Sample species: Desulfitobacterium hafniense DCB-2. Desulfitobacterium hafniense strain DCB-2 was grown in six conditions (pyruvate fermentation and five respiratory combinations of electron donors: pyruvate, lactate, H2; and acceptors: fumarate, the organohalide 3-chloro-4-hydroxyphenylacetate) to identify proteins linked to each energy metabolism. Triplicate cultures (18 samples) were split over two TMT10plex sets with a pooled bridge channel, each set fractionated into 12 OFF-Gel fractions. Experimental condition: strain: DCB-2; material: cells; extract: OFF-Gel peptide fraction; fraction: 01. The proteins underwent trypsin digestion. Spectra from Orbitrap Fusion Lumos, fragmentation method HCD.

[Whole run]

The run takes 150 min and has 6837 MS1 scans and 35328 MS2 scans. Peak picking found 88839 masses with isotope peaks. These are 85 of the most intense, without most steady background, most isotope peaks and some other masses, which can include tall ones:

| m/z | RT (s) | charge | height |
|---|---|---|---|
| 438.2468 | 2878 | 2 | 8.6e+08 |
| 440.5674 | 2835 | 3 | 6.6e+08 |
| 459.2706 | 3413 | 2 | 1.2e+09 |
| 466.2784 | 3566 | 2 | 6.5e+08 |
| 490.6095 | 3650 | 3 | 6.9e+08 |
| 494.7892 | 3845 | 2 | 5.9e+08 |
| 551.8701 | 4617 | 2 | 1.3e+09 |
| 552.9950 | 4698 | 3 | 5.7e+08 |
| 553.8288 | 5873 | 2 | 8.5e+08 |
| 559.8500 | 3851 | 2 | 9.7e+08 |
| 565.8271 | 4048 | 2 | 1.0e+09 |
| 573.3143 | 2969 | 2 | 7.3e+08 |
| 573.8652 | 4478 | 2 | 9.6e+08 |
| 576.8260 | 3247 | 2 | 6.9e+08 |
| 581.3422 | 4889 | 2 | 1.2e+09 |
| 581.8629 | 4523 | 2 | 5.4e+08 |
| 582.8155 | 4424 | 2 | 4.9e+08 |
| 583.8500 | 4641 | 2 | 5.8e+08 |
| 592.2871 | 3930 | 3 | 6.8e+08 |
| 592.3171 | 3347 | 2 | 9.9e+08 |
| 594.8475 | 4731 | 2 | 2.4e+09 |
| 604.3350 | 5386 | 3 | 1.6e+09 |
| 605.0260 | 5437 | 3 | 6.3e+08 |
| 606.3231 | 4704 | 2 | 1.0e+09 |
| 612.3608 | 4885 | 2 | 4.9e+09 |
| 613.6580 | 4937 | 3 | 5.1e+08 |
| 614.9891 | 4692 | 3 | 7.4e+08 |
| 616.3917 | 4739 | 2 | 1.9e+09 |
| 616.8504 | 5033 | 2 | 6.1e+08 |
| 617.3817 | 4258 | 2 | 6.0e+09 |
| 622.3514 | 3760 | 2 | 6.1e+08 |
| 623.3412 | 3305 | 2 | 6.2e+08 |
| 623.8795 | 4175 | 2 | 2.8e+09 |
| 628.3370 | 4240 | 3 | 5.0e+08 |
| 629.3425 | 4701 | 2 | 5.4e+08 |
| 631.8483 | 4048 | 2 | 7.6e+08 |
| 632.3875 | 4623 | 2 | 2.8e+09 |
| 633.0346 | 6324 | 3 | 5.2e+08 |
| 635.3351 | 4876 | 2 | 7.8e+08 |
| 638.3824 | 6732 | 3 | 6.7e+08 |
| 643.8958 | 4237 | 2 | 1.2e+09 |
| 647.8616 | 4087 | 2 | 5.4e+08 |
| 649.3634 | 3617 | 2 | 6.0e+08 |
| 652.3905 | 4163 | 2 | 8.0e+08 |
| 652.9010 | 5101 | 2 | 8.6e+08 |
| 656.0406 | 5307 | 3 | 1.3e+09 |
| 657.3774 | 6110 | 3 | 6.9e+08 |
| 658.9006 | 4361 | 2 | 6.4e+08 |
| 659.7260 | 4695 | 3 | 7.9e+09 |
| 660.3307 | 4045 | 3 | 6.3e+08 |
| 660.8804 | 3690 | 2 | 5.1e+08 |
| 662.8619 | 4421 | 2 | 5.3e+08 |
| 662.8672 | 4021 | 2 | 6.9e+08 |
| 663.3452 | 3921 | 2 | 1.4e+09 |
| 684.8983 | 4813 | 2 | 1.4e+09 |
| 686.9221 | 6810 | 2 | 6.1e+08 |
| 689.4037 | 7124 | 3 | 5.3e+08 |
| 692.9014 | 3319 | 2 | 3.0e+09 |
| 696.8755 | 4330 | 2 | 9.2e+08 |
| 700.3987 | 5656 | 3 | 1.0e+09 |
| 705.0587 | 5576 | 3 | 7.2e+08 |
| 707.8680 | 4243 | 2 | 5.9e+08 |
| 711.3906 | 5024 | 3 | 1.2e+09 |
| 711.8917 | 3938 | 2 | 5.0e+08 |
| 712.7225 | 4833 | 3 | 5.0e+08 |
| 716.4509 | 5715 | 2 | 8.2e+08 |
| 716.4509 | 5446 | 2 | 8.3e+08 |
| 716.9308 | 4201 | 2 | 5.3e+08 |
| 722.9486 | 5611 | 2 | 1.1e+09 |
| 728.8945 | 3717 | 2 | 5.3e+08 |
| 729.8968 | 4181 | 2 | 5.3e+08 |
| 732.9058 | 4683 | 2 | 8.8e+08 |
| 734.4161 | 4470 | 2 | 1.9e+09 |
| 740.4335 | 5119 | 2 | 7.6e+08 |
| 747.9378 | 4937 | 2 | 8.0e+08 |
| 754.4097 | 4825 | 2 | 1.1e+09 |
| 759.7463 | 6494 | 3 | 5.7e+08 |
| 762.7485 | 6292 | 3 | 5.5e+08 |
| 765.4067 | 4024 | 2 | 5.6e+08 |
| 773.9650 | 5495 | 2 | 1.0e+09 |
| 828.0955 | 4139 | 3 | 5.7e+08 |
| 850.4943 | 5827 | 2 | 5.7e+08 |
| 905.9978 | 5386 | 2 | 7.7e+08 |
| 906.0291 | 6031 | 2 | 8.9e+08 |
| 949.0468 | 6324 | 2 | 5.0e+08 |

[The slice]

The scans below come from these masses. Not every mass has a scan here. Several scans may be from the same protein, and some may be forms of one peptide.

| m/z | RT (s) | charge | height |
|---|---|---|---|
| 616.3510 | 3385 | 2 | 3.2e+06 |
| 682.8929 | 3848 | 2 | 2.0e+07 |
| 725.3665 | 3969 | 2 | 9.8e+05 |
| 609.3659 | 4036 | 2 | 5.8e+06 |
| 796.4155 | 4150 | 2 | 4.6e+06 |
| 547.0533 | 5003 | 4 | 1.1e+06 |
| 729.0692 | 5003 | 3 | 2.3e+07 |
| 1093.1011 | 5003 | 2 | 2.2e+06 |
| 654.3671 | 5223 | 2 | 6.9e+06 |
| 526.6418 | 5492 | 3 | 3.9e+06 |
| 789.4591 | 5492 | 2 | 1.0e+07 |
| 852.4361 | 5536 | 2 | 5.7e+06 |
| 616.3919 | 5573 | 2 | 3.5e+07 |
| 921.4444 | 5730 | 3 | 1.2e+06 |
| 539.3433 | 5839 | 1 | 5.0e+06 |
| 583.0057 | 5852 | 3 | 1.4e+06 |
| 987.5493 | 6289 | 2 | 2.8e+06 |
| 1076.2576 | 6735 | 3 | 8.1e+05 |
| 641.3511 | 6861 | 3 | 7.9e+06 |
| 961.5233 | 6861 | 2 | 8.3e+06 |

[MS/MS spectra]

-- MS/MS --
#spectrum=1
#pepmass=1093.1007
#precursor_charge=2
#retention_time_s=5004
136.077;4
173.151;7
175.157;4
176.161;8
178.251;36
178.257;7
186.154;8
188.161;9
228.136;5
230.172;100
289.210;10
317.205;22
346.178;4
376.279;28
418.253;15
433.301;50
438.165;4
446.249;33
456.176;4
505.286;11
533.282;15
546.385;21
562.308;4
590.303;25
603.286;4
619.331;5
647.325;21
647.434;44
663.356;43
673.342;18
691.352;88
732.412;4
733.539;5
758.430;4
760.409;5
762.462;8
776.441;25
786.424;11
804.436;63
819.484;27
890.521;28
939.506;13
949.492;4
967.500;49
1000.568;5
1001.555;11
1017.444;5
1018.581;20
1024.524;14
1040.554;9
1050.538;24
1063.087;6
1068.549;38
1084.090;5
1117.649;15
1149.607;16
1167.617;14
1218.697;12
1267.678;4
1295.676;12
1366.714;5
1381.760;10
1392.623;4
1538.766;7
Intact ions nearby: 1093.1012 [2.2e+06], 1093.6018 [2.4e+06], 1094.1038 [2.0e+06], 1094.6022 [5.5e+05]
Ions assigned:
376.279	y1 +K[TMT6plex]
433.301	y2 +G
546.385	y3 +L
647.434	y4 +T
762.462	y5 +D
819.484	y6 +G
890.521	y7 +A
1018.581	y8 +Q
1117.649	y9 +V
1218.697	y10 +T
1381.760	y11 +Y
317.205	b1 +[TMT6plex]-S
446.249	b2 +E
533.282	b3 +S
590.303	b4 +G
691.352	b5 +T
804.436	b6 +I
967.500	b7 +Y
1068.549	b8 +T
1167.617	b9 +V
1295.676	b10 +Q
1366.714	b11 +A
1538.766	b13 +GD
1000.568	y8-H2O
1001.555	y8-NH3
673.342	b5-H2O
786.424	b6-H2O
949.492	b7-H2O
1050.538	b8-H2O
1149.607	b9-H2O
289.210	a1
418.253	a2
505.286	a3
562.308	a4
663.356	a5
776.441	a6
939.506	a7
1040.554	a8
1267.678	a10
1084.090	precursor-H2O 2+
228.136	internal VQ
136.077	imm. Y
230.172	tag ion
Putative peptide: [TMT6plex]-SESGTIYTVQAGDTLGK[TMT6plex]
Certainty: 99%
Source protein: Peptidoglycan-binding LysM (Dhaf_2152, B8FS48)

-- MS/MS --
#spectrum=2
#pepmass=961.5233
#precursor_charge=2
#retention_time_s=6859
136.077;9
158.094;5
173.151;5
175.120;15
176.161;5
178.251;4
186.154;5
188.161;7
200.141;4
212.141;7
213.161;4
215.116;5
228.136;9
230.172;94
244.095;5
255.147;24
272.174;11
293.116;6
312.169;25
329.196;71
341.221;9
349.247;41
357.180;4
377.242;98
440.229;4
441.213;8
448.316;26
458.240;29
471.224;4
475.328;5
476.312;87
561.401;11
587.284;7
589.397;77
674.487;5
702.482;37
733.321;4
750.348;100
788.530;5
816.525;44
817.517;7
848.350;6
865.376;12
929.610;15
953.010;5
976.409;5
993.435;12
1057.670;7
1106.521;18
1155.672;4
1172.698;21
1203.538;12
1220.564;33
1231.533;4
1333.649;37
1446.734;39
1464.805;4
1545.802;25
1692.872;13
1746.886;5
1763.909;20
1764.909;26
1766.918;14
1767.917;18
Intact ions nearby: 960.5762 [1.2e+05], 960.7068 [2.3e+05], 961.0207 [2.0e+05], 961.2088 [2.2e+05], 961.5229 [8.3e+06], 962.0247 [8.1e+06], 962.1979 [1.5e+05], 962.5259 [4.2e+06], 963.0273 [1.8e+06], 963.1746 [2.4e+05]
Ions assigned:
175.120	y1 +R
272.174	y2 +P
329.196	y3 +G
458.240	y4 +E
587.284	y5 +E
750.348	y6 +Y
865.376	y7 +D
993.435	y8 +Q
1106.521	y9 +L
1220.564	y10 +N
1333.649	y11 +L
1446.734	y12 +L
1545.802	y13 +V
377.242	b1 +[TMT6plex]-F
476.312	b2 +V
589.397	b3 +L
702.482	b4 +L
816.525	b5 +N
929.610	b6 +L
1057.670	b7 +Q
1172.698	b8 +D
1464.805	b10 +YE
158.094	y1-NH3
255.147	y2-NH3
312.169	y3-NH3
440.229	y4-H2O
441.213	y4-NH3
733.321	y6-NH3
848.350	y7-NH3
976.409	y8-NH3
1203.538	y10-NH3
1155.672	b8-NH3
349.247	a1
448.316	a2
561.401	a3
674.487	a4
788.530	a5
953.010	precursor-NH3 2+
200.141	internal LN-CO
213.161	internal VL
228.136	internal LN
244.095	internal QD
293.116	internal YE
341.221	internal LLN
357.180	internal LQD
471.224	internal NLQD
136.077	imm. Y
230.172	tag ion
Putative peptide: [TMT6plex]-FVLLNLQDYEEGPR
Certainty: 99%
Source protein: Valine--tRNA ligase (valS, B8FVG4)

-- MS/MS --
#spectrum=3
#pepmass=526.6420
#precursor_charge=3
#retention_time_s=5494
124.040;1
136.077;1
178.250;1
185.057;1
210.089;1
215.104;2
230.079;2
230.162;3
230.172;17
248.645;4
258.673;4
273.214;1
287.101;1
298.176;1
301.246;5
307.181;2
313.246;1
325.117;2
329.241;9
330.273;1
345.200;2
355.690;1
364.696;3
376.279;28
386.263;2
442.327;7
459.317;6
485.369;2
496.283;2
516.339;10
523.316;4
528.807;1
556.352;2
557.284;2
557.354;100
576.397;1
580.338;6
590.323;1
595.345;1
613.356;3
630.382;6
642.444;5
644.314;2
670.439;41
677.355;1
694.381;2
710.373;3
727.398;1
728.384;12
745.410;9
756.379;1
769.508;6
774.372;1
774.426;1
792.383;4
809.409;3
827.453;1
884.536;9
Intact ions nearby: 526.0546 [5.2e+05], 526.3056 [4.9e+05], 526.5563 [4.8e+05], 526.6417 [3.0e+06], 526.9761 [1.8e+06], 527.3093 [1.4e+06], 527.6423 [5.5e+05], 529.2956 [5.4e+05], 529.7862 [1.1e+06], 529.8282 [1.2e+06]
Ions assigned:
376.279	y1 +K[TMT6plex]
523.316	y2 +M[Oxidation]
580.338	y3 +G
694.381	y4 +N
809.409	y5 +D
329.241	b1 +[TMT6plex]-V
442.327	b2 +L
557.354	b3 +D
670.439	b4 +I
769.508	b5 +V
884.536	b6 +D
459.317	y2-CH4SO
516.339	y3-CH4SO
630.382	y4-CH4SO
677.355	y4-NH3
745.410	y5-CH4SO
792.383	y5-NH3
301.246	a1
642.444	a4
215.104	internal VD
230.079	internal DN
287.101	internal DNG
230.172	tag ion
Putative peptide: [TMT6plex]-VLDIVDNGM[Oxidation]K[TMT6plex]
Certainty: 99%
Source protein: Carboxynorspermidine decarboxylase (Dhaf_1556, B8FP81)

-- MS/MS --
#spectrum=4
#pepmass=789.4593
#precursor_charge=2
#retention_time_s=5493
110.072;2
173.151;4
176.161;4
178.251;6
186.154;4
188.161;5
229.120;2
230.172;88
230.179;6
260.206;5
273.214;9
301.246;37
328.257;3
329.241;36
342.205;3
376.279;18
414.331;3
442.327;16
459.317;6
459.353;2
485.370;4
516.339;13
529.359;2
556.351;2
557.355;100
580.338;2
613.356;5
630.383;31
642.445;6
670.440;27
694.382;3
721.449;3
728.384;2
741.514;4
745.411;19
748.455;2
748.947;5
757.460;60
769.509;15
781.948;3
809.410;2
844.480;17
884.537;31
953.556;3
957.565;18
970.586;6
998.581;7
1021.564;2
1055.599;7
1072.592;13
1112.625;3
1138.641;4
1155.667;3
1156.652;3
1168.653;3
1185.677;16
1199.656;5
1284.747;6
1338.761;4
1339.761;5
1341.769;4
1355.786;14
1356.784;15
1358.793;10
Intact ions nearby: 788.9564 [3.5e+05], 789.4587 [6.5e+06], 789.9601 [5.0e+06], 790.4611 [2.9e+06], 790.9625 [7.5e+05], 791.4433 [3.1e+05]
Same neutral mass as scan 3, in a different charge state and at about the same time. Shared peaks include that scan's b3, b4, b5, b6, y1, y3, y4 and y5.
Ions assigned:
376.279	y1 +K[TMT6plex]
580.338	y3 +GM[Oxidation]
694.382	y4 +N
809.410	y5 +D
1021.564	y7 +IV
329.241	b1 +[TMT6plex]-V
442.327	b2 +L
557.355	b3 +D
670.440	b4 +I
769.509	b5 +V
884.537	b6 +D
998.581	b7 +N
1055.599	b8 +G
459.317	y2-CH4SO
516.339	y3-CH4SO
630.383	y4-CH4SO
745.411	y5-CH4SO
844.480	y6-CH4SO
957.565	y7-CH4SO
1072.592	y8-CH4SO
1185.677	y9-CH4SO
1138.641	b9-CH4SO
301.246	a1
414.331	a2
529.359	a3
642.445	a4
741.514	a5
970.586	a7
757.460	precursor-CH4SO 2+
229.120	internal LD
342.205	internal LDI
230.172	tag ion
Putative peptide: [TMT6plex]-VLDIVDNGM[Oxidation]K[TMT6plex]
Certainty: 99%
Source protein: Carboxynorspermidine decarboxylase (Dhaf_1556, B8FP81)

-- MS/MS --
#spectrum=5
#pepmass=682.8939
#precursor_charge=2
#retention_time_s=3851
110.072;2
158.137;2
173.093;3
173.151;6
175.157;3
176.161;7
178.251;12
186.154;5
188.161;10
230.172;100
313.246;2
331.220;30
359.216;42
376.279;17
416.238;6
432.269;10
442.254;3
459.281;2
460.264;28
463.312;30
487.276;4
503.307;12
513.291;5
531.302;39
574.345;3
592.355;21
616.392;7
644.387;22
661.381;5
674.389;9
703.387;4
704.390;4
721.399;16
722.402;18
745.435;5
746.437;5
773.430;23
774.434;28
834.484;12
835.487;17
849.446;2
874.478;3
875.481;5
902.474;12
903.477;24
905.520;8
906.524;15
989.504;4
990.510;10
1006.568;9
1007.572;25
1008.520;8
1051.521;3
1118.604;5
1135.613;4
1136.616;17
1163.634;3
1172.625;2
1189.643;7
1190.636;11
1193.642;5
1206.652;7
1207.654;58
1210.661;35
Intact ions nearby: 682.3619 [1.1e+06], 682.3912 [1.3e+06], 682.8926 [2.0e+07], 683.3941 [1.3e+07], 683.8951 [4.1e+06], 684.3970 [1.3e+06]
Ions assigned:
376.279	y1 +K[TMT6plex]
463.312	y2 +S
592.355	y3 +E
721.399	y4 +E
834.484	y5 +L
905.520	y6 +A
1006.568	y7 +T
359.216	b1 +[TMT6plex]-E
460.264	b2 +T
531.302	b3 +A
644.387	b4 +L
773.430	b5 +E
902.474	b6 +E
989.504	b7 +S
574.345	y3-H2O
703.387	y4-H2O
442.254	b2-H2O
513.291	b3-H2O
331.220	a1
432.269	a2
503.307	a3
616.392	a4
745.435	a5
874.478	a6
173.093	internal TA
230.172	tag ion
Putative peptide: [TMT6plex]-ETALEESK[TMT6plex]
Certainty: 99%
Source protein: Flagellar biosynthesis protein FlhA (flhA, B8FTQ1)

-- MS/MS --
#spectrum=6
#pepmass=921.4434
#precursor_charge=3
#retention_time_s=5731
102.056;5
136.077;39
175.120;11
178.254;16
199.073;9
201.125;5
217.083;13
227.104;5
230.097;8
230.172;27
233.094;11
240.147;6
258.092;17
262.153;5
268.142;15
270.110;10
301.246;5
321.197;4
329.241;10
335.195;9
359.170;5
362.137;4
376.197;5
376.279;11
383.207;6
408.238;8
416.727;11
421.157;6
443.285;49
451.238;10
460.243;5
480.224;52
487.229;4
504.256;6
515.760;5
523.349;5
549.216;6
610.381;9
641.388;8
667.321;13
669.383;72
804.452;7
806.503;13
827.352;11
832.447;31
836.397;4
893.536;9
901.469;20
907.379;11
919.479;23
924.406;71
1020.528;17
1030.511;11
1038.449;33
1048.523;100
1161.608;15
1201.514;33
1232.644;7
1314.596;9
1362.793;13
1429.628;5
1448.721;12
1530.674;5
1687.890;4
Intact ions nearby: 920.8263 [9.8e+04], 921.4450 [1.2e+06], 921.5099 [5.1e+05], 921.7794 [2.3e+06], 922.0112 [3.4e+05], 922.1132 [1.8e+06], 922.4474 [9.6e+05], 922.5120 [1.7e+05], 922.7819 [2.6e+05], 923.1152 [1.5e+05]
Ions assigned:
175.120	y1 +R
262.153	y2 +S
376.197	y3 +N
504.256	y4 +Q
667.321	y5 +Y
827.352	y6 +C[Carbamidomethyl]
924.406	y7 +P
1038.449	y8 +N
1201.514	y9 +Y
1314.596	y10 +I
1429.628	y11 +D
1530.674	y12 +T
329.241	b1 +[TMT6plex]-V
443.285	b2 +N
669.383	b4 +PE
832.447	b5 +Y
919.479	b6 +S
1048.523	b7 +E
1161.608	b8 +I
1232.644	b9 +A
1448.721	b11 +TD
359.170	y3-NH3
487.229	y4-NH3
907.379	y7-NH3
901.469	b6-H2O
1030.511	b7-H2O
301.246	a1
641.388	a4
804.452	a5
1020.528	a7
199.073	internal SE-H2O
217.083	internal SE
227.104	internal PE
230.097	internal PC[Carbamidomethyl]-CO
258.092	internal PC[Carbamidomethyl]
421.157	internal PC[Carbamidomethyl]Y
549.216	internal PC[Carbamidomethyl]YQ
102.056	imm. E
136.077	imm. Y
230.172	tag ion
Putative peptide: [TMT6plex]-VNPEYSEIATDIYNPC[Carbamidomethyl]YQNSR
Certainty: 99%
Source protein: Carboxynorspermidine decarboxylase (Dhaf_1556, B8FP81)

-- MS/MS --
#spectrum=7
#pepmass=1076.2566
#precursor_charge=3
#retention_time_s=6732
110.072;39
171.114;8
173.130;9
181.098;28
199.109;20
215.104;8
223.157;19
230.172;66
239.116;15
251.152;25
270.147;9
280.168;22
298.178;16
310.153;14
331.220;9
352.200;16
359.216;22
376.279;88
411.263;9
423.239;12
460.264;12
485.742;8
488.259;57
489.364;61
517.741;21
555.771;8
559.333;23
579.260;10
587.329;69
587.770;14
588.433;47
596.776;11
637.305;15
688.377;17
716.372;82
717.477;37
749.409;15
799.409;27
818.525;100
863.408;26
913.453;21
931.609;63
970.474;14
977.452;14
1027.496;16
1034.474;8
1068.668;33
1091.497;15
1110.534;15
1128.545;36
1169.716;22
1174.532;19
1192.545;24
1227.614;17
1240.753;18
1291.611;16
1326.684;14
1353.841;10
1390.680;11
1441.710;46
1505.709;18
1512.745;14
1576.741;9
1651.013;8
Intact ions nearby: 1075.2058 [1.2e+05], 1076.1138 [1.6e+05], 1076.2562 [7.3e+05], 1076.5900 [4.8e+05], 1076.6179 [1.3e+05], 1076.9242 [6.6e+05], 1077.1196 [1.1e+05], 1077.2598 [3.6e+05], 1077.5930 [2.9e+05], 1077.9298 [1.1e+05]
Ions assigned:
376.279	y1 +K[TMT6plex]
489.364	y2 +I
588.433	y3 +V
717.477	y4 +E
818.525	y5 +T
931.609	y6 +L
1068.668	y7 +H
1169.716	y8 +T
1240.753	y9 +A
1353.841	y10 +L
1651.013	y13 +PTV
359.216	b1 +[TMT6plex]-E
488.259	b2 +E
587.329	b3 +V
716.372	b4 +E
863.408	b5 +M[Oxidation]
977.452	b6 +N
1034.474	b7 +G
1091.497	b8 +G
1192.545	b9 +T
1291.611	b10 +V
1390.680	b11 +V
1505.709	b12 +D
1576.741	b13 +A
799.409	b5-CH4SO
913.453	b6-CH4SO
970.474	b7-CH4SO
1027.496	b8-CH4SO
1128.545	b9-CH4SO
1174.532	b9-H2O
1227.614	b10-CH4SO
1326.684	b11-CH4SO
1441.710	b12-CH4SO
1512.745	b13-CH4SO
331.220	a1
460.264	a2
559.333	a3
688.377	a4
171.114	internal PT-CO
181.098	internal PT-H2O
199.109	internal PT
215.104	internal VD
223.157	internal HL-CO
239.116	internal TH
251.152	internal HL
270.147	internal APT
280.168	internal PTV-H2O
298.178	internal PTV
310.153	internal ATH
352.200	internal THL
411.263	internal PTVL
423.239	internal LATH
110.072	imm. H
230.172	tag ion
Putative peptide: [TMT6plex]-EEVEM[Oxidation]NGGTVVDAPTVLATHLTEVIK[TMT6plex]
Certainty: 99%
Source protein: Flagellar biosynthesis protein FlhA (flhA, B8FTQ1)

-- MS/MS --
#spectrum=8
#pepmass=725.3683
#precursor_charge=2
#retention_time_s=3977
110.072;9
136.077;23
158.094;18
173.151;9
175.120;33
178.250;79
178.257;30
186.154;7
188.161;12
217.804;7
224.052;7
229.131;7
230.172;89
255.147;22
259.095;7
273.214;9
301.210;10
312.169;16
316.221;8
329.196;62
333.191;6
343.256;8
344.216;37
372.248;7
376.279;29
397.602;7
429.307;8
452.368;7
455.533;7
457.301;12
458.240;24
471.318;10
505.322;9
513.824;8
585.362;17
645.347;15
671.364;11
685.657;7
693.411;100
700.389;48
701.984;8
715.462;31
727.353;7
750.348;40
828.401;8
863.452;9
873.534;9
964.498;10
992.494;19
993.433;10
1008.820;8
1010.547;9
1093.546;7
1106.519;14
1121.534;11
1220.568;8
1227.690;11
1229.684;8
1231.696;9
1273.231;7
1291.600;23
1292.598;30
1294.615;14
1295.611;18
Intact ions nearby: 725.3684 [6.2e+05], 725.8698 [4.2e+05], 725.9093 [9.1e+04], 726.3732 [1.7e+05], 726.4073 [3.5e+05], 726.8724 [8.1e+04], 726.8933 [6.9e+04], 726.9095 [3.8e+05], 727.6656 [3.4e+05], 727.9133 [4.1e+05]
Relative to scan 2, this peptide measures about 472.31 Da lighter. Shared peaks include that scan's y1, y3, y4, y6, y8 and y9. Moved by the same mass: that scan's b5 to 344.216 (b1 here), b6 to 457.301 (b2 here), b7 to 585.362 (b3 here), b8 to 700.389 (b4 here), b10 to 992.494 (b6 here).
Ions assigned:
175.120	y1 +R
329.196	y3 +GP
458.240	y4 +E
750.348	y6 +YE
993.433	y8 +QD
1106.519	y9 +L
344.216	b1 +[TMT6plex]-N
457.301	b2 +L
585.362	b3 +Q
700.389	b4 +D
863.452	b5 +Y
992.494	b6 +E
1121.534	b7 +E
158.094	y1-NH3
255.147	y2-NH3
312.169	y3-NH3
316.221	a1
429.307	a2
964.498	a6
1093.546	a7
136.077	imm. Y
230.172	tag ion
Putative peptide: [TMT6plex]-NLQDYEEGPR
Certainty: 99%
Source protein: Valine--tRNA ligase (valS, B8FVG4)

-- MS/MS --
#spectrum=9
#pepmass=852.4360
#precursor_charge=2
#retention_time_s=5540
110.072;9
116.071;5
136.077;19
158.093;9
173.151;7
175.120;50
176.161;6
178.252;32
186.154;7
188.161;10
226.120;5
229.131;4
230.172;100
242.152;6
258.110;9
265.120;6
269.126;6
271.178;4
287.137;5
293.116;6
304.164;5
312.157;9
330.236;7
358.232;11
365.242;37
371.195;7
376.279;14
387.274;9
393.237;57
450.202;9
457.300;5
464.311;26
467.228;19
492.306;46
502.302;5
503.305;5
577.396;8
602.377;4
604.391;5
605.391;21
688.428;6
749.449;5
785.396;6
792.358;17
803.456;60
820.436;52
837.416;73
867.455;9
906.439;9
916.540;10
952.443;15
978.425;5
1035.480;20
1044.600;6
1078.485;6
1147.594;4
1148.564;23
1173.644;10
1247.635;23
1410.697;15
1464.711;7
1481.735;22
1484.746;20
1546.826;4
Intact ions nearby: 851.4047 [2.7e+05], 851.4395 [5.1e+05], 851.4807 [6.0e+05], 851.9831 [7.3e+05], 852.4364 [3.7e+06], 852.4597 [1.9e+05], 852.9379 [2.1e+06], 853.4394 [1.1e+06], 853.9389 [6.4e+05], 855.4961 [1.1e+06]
Ions assigned:
175.120	y1 +R
304.164	y2 +E
467.228	y3 +Y
837.416	y6 +IQE
952.443	y7 +D
393.237	b1 +[TMT6plex]-Y
492.306	b2 +V
605.391	b3 +L
867.455	b5 +M[Oxidation]D
158.093	y1-NH3
287.137	y2-NH3
450.202	y3-NH3
1035.480	y8-CH4SO
1148.564	y9-CH4SO
1247.635	y10-CH4SO
688.428	b4-CH4SO
803.456	b5-CH4SO
916.540	b6-CH4SO
1044.600	b7-CH4SO
1173.644	b8-CH4SO
365.242	a1
464.311	a2
577.396	a3
820.436	precursor-CH4SO 2+
371.195	internal IQE
136.077	imm. Y
230.172	tag ion
Putative peptide: [TMT6plex]-YVLM[Oxidation]DIQEYER
Certainty: 99%
Source protein: Antitoxin (Dhaf_3301, B8G2G9)

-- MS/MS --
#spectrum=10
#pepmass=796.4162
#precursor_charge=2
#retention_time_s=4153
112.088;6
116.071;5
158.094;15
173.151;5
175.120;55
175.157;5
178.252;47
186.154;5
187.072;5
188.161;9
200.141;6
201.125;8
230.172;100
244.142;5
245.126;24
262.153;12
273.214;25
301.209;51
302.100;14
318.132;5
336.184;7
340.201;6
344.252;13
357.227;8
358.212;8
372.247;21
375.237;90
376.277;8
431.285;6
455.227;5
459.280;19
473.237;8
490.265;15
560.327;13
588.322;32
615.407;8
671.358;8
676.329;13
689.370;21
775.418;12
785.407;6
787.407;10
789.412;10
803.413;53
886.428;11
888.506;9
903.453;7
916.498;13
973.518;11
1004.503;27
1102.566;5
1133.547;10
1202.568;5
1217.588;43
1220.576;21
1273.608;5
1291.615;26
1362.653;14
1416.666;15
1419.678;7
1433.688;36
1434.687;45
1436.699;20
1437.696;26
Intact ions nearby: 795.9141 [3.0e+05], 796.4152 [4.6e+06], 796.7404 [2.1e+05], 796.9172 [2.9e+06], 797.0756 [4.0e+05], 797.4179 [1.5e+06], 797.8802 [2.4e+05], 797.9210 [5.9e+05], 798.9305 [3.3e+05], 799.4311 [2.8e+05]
Ions assigned:
175.120	y1 +R
262.153	y2 +S
375.237	y3 +L
490.265	y4 +D
676.329	y6 +GE
789.412	y7 +L
903.453	y8 +N
1004.503	y9 +T
1133.547	y10 +E
1220.576	y11 +S
1291.615	y12 +A
301.209	b1 +[TMT6plex]-A
372.247	b2 +A
459.280	b3 +S
588.322	b4 +E
689.370	b5 +T
803.413	b6 +N
916.498	b7 +L
973.518	b8 +G
1102.566	b9 +E
1217.588	b10 +D
158.094	y1-NH3
244.142	y2-H2O
245.126	y2-NH3
357.227	y3-H2O
358.212	y3-NH3
473.237	y4-NH3
886.428	y8-NH3
1202.568	y11-H2O
1273.608	y12-H2O
671.358	b5-H2O
785.407	b6-H2O
273.214	a1
344.252	a2
431.285	a3
560.327	a4
775.418	a6
888.506	a7
787.407	precursor-H2O 2+
187.072	internal GE
201.125	internal LS
302.100	internal GED
318.132	internal SET
112.088	imm. R-NH3
230.172	tag ion
Putative peptide: [TMT6plex]-AASETNLGEDLSR
Certainty: 99%
Source protein: Flagellar biosynthesis protein FlhA (flhA, B8FTQ1)

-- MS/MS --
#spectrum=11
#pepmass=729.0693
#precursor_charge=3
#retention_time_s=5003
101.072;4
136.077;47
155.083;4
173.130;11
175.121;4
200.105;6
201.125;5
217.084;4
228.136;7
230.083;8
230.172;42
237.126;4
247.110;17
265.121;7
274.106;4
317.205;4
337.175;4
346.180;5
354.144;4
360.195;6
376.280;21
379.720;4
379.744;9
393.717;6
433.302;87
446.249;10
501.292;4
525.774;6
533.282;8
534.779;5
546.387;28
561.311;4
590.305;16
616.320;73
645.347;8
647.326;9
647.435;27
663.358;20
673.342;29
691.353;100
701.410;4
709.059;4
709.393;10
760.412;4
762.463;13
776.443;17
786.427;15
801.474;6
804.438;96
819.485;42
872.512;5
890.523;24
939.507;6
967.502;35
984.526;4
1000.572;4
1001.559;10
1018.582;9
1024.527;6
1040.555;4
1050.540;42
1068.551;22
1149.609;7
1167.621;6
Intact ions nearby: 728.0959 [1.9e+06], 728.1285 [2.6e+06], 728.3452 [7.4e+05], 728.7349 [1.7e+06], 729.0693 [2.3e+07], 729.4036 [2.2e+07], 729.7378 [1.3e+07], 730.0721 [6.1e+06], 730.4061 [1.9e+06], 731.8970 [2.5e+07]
Same neutral mass as scan 1, in a different charge state and at about the same time. Recurring here: that scan's y1, y2, y3, y4, y5, y6, y7 and y8.
Ions assigned:
376.280	y1 +K[TMT6plex]
433.302	y2 +G
546.387	y3 +L
647.435	y4 +T
762.463	y5 +D
819.485	y6 +G
890.523	y7 +A
1018.582	y8 +Q
317.205	b1 +[TMT6plex]-S
446.249	b2 +E
533.282	b3 +S
590.305	b4 +G
691.353	b5 +T
804.438	b6 +I
967.502	b7 +Y
1068.551	b8 +T
1167.621	b9 +V
801.474	y6-H2O
872.512	y7-H2O
1000.572	y8-H2O
1001.559	y8-NH3
673.342	b5-H2O
786.427	b6-H2O
1050.540	b8-H2O
1149.609	b9-H2O
663.358	a5
776.443	a6
939.507	a7
1040.555	a8
173.130	internal TV-CO
200.105	internal QA
201.125	internal TV
217.084	internal ES
228.136	internal VQ
237.126	internal YT-CO
247.110	internal YT-H2O
265.121	internal YT
274.106	internal ESG
101.072	imm. Q
136.077	imm. Y
230.172	tag ion
Putative peptide: [TMT6plex]-SESGTIYTVQAGDTLGK[TMT6plex]
Certainty: 99%
Source protein: Peptidoglycan-binding LysM (Dhaf_2152, B8FS48)

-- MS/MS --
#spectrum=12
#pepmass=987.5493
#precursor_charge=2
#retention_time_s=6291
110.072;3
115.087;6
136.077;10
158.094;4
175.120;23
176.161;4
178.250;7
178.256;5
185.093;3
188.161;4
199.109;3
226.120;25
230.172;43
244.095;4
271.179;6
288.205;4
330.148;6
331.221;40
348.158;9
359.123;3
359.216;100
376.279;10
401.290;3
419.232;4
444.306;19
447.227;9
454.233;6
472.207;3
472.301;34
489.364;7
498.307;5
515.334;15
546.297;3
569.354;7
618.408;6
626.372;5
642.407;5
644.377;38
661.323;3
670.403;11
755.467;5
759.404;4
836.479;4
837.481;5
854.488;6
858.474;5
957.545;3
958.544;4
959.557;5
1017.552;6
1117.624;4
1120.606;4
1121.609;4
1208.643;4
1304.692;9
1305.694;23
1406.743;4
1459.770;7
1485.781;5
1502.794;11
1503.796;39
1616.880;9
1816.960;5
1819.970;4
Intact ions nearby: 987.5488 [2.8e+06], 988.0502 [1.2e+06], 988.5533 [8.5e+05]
Ions assigned:
175.120	y1 +R
288.205	y2 +L
401.290	y3 +L
515.334	y4 +N
644.377	y5 +E
759.404	y6 +D
858.474	y7 +V
957.545	y8 +V
1120.606	y9 +Y
1304.692	y11 +PS
1502.794	y13 +PT
359.216	b1 +[TMT6plex]-E
472.301	b2 +L
569.354	b3 +P
670.403	b4 +T
854.488	b6 +PS
1017.552	b7 +Y
1459.770	b11
158.094	y1-NH3
271.179	y2-NH3
498.307	y4-NH3
626.372	y5-H2O
1485.781	y13-NH3
836.479	b6-H2O
331.221	a1
444.306	a2
642.407	a4
185.093	internal PS
199.109	internal PT
244.095	internal EN
330.148	internal PSY-H2O
348.158	internal PSY
359.123	internal DEN
447.227	internal PSYV
472.207	internal DENL
546.297	internal PSYVV
661.323	internal PSYVVD
136.077	imm. Y
230.172	tag ion
958.544	y8 13C
1121.609	y9 13C
Putative peptide: [TMT6plex]-ELPTPSYVVDENLLR
Certainty: 99%
Source protein: Carboxynorspermidine decarboxylase (Dhaf_1556, B8FP81)

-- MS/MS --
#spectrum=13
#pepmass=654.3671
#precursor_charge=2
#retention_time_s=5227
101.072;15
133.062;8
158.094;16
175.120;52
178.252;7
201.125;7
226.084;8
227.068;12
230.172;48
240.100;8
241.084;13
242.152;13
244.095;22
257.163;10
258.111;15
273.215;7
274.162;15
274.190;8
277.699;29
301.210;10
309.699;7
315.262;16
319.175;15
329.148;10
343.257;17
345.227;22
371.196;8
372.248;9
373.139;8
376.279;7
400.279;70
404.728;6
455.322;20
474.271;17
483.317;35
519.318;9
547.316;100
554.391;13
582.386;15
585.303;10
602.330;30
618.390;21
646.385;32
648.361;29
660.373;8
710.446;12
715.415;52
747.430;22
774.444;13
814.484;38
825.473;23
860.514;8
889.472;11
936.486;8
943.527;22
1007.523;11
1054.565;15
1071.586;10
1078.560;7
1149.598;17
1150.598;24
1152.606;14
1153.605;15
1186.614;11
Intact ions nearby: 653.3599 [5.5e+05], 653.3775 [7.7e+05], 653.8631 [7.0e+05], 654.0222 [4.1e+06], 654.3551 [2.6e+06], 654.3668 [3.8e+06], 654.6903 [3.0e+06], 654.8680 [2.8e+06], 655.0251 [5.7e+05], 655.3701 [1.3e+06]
Ions assigned:
175.120	y1 +R
319.175	y3 +SG
660.373	y6 +VLE
936.486	y8 +FE
1007.523	y9 +A
301.210	b1 +[TMT6plex]-A
372.248	b2 +A
519.318	b3 +F
648.361	b4 +E
747.430	b5 +V
860.514	b6 +L
158.094	y1-NH3
273.215	a1
230.172	tag ion
Putative peptide: [TMT6plex]-AAFEVLESGR
Certainty: 99%
Source protein: Valine--tRNA ligase (valS, B8FVG4)
Further peaks fit a co-eluting peptide: [TMT6plex]-IGM[Oxidation]VQDQEVLQEAVR/3 at m/z 654.02, with y2 274.190, y3 345.227, b2 400.279, y4 474.271, b3 547.316, y5 602.330, b4 646.385, y6 715.415, b5 774.444, y7 814.484, b6 889.472, y8 943.527, y9 1071.586, y10 1186.614

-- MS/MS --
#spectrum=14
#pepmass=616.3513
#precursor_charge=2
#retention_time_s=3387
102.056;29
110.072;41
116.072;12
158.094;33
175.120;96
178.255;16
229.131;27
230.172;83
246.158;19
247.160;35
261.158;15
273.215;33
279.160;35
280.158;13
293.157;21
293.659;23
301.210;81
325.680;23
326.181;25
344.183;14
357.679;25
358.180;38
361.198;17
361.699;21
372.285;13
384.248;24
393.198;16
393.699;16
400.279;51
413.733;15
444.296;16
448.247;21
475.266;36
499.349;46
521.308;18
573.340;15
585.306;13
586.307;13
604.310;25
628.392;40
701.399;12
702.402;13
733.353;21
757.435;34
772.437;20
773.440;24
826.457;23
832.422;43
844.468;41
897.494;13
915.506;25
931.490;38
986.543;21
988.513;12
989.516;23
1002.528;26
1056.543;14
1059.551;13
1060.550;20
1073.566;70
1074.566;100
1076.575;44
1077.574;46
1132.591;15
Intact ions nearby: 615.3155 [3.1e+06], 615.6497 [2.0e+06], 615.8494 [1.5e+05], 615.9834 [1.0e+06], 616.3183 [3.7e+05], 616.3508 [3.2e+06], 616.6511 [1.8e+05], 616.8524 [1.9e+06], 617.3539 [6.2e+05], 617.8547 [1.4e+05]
Ions assigned:
175.120	y1 +R
246.158	y2 +A
475.266	y5 +SAA
604.310	y6 +E
733.353	y7 +E
832.422	y8 +V
931.490	y9 +V
301.210	b1 +[TMT6plex]-A
400.279	b2 +V
499.349	b3 +V
628.392	b4 +E
757.435	b5 +E
844.468	b6 +S
915.506	b7 +A
986.543	b8 +A
158.094	y1-NH3
229.131	y2-NH3
826.457	b6-H2O
897.494	b7-H2O
273.215	a1
372.285	a2
102.056	imm. E
230.172	tag ion
Putative peptide: [TMT6plex]-AVVEESAAAR
Certainty: 99%
Source protein: Flagellar biosynthesis protein FlhA (flhA, B8FTQ1)
Further peaks fit a co-eluting peptide: [TMT6plex]-AM[Oxidation]HEAASEAQEVVAR/3 at m/z 615.32, with y4 444.296, b2 448.247, y5 573.340, b3 585.306, y6 701.399, y7 772.437, y9 988.513, y10 1059.551

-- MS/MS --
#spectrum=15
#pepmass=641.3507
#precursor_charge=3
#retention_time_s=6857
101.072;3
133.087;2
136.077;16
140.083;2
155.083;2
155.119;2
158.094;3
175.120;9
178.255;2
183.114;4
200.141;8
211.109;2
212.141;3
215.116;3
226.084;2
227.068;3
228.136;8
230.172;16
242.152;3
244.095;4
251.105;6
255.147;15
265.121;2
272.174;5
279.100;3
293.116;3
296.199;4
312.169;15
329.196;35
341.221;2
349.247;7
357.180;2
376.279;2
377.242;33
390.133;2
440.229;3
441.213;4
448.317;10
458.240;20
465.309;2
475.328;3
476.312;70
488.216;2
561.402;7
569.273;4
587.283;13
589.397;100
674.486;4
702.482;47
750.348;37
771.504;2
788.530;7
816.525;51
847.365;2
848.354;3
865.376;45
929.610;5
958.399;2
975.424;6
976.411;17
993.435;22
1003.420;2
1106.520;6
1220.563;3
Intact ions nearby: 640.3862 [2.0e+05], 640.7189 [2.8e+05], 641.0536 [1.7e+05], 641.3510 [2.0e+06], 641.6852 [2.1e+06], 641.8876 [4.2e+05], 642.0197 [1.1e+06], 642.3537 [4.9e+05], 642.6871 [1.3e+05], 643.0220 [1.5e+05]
The same neutral mass as scan 2, at another charge and at about the same time. Shared peaks include that scan's y3, y4, y5, y6, y7, y8, y9 and y10.
Ions assigned:
175.120	y1 +R
272.174	y2 +P
329.196	y3 +G
458.240	y4 +E
587.283	y5 +E
750.348	y6 +Y
865.376	y7 +D
993.435	y8 +Q
1106.520	y9 +L
1220.563	y10 +N
377.242	b1 +[TMT6plex]-F
476.312	b2 +V
589.397	b3 +L
702.482	b4 +L
816.525	b5 +N
929.610	b6 +L
158.094	y1-NH3
255.147	y2-NH3
312.169	y3-NH3
440.229	y4-H2O
441.213	y4-NH3
569.273	y5-H2O
847.365	y7-H2O
848.354	y7-NH3
975.424	y8-H2O
976.411	y8-NH3
488.216	y8-H2O 2+
349.247	a1
448.317	a2
561.402	a3
674.486	a4
788.530	a5
155.083	internal GP
200.141	internal LN-CO
228.136	internal LN
242.152	internal LQ
244.095	internal QD
251.105	internal DY-CO
265.121	internal YE-CO
279.100	internal DY
293.116	internal YE
341.221	internal LLN
357.180	internal LQD
101.072	imm. Q
136.077	imm. Y
230.172	tag ion
Putative peptide: [TMT6plex]-FVLLNLQDYEEGPR
Certainty: 99%
Source protein: Valine--tRNA ligase (valS, B8FVG4)

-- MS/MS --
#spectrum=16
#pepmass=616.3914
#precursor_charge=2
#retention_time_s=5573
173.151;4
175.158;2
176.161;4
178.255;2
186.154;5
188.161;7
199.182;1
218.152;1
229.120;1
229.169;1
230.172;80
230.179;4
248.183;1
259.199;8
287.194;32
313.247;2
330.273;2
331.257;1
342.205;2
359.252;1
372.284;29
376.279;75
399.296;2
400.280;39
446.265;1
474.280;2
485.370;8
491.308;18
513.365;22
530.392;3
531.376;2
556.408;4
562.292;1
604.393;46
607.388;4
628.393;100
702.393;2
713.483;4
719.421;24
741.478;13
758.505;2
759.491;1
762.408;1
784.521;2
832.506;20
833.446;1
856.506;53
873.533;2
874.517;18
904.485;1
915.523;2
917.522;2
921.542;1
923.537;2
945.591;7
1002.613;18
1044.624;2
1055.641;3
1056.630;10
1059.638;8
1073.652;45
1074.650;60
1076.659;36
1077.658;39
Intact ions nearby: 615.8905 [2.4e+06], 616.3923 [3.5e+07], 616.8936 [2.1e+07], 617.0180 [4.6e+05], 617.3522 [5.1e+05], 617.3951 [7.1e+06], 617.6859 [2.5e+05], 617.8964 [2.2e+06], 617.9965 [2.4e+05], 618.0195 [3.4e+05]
Ions assigned:
376.279	y1 +K[TMT6plex]
491.308	y2 +D
604.393	y3 +L
719.421	y4 +D
832.506	y5 +L
945.591	y6 +L
287.194	b1 +[TMT6plex]-G
400.280	b2 +L
513.365	b3 +L
628.393	b4 +D
741.478	b5 +L
856.506	b6 +D
359.252	y1-NH3
474.280	y2-NH3
702.393	y4-NH3
259.199	a1
372.284	a2
485.370	a3
713.483	a5
607.388	precursor-H2O 2+
229.120	internal LD
342.205	internal LLD
230.172	tag ion
Putative peptide: [TMT6plex]-GLLDLDK[TMT6plex]
Certainty: 99%
Source protein: Valine--tRNA ligase (valS, B8FVG4)

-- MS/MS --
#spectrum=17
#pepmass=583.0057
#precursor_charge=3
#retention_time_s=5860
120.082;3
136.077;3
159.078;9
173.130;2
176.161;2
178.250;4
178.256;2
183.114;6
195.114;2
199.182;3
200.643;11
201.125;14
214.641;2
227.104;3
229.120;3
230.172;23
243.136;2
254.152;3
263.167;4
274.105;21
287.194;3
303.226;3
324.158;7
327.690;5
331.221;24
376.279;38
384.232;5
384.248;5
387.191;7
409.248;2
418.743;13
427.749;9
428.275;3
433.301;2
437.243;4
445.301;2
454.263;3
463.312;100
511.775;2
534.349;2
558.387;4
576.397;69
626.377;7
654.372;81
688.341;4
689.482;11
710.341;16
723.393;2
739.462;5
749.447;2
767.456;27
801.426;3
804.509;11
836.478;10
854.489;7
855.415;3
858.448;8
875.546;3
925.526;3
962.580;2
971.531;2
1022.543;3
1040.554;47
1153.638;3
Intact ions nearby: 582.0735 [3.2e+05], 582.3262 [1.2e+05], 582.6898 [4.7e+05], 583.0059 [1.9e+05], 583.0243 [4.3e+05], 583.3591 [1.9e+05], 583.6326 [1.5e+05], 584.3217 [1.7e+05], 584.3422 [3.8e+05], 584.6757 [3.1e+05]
Ions assigned:
376.279	y1 +K[TMT6plex]
433.301	y2 +G
534.349	y3 +T
858.448	b6
971.531	b7 +I
230.172	tag ion
Putative peptide: [TMT6plex]-LAEAEDIIETGK[TMT6plex]
Certainty: 90%
Source protein: Antitoxin (Dhaf_3301, B8G2G9)

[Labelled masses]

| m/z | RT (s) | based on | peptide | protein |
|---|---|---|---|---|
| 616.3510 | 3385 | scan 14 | [TMT6plex]-AVVEESAAAR | flhA |
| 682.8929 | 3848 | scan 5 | [TMT6plex]-ETALEESK[TMT6plex] | flhA |
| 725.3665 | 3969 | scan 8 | [TMT6plex]-NLQDYEEGPR | valS |
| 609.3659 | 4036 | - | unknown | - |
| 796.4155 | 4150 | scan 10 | [TMT6plex]-AASETNLGEDLSR | flhA |
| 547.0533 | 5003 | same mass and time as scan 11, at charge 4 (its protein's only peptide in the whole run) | [TMT6plex]-SESGTIYTVQAGDTLGK[TMT6plex] | Peptidoglycan-binding LysM (B8FS48) (rests on one peptide) |
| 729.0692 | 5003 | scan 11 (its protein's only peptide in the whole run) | [TMT6plex]-SESGTIYTVQAGDTLGK[TMT6plex] | Peptidoglycan-binding LysM (B8FS48) (rests on one peptide) |
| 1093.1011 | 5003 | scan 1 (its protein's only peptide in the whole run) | [TMT6plex]-SESGTIYTVQAGDTLGK[TMT6plex] | Peptidoglycan-binding LysM (B8FS48) (rests on one peptide) |
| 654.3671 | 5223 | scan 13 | [TMT6plex]-AAFEVLESGR | valS |
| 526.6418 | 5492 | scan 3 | [TMT6plex]-VLDIVDNGM[Oxidation]K[TMT6plex] | Carboxynorspermidine decarboxylase (B8FP81) |
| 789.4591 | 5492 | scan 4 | [TMT6plex]-VLDIVDNGM[Oxidation]K[TMT6plex] | Carboxynorspermidine decarboxylase (B8FP81) |
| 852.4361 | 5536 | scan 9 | [TMT6plex]-YVLM[Oxidation]DIQEYER | Antitoxin (B8G2G9) |
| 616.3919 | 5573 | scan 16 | [TMT6plex]-GLLDLDK[TMT6plex] | valS |
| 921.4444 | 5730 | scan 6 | [TMT6plex]-VNPEYSEIATDIYNPC[Carbamidomethyl]YQNSR | Carboxynorspermidine decarboxylase (B8FP81) |
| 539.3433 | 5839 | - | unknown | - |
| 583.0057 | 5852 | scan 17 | [TMT6plex]-LAEAEDIIETGK[TMT6plex] | Antitoxin (B8G2G9) |
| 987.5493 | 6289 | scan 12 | [TMT6plex]-ELPTPSYVVDENLLR | Carboxynorspermidine decarboxylase (B8FP81) |
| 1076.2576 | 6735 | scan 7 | [TMT6plex]-EEVEM[Oxidation]NGGTVVDAPTVLATHLTEVIK[TMT6plex] | flhA |
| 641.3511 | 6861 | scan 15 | [TMT6plex]-FVLLNLQDYEEGPR | valS |
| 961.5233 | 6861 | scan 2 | [TMT6plex]-FVLLNLQDYEEGPR | valS |

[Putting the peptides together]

- Scans 2, 8, 13, 15 and 16: 4 peptides of Valine--tRNA ligase (valS, B8FVG4). These scans cover residues 587-600, 761-770 and 811-817 of its 881 residues.
- Scans 3, 4, 6 and 12: 3 peptides of Carboxynorspermidine decarboxylase (Dhaf_1556, B8FP81). These scans cover residues 5-19, 128-148 and 253-262 of its 376 residues.
- Scans 5, 7, 10 and 14: 4 peptides of Flagellar biosynthesis protein FlhA (flhA, B8FTQ1). These scans cover residues 259-271, 321-338 and 461-486 of its 688 residues.
- Scans 9 and 17: 2 peptides of Antitoxin (Dhaf_3301, B8G2G9). These scans cover residues 36-46 and 57-68 of its 82 residues.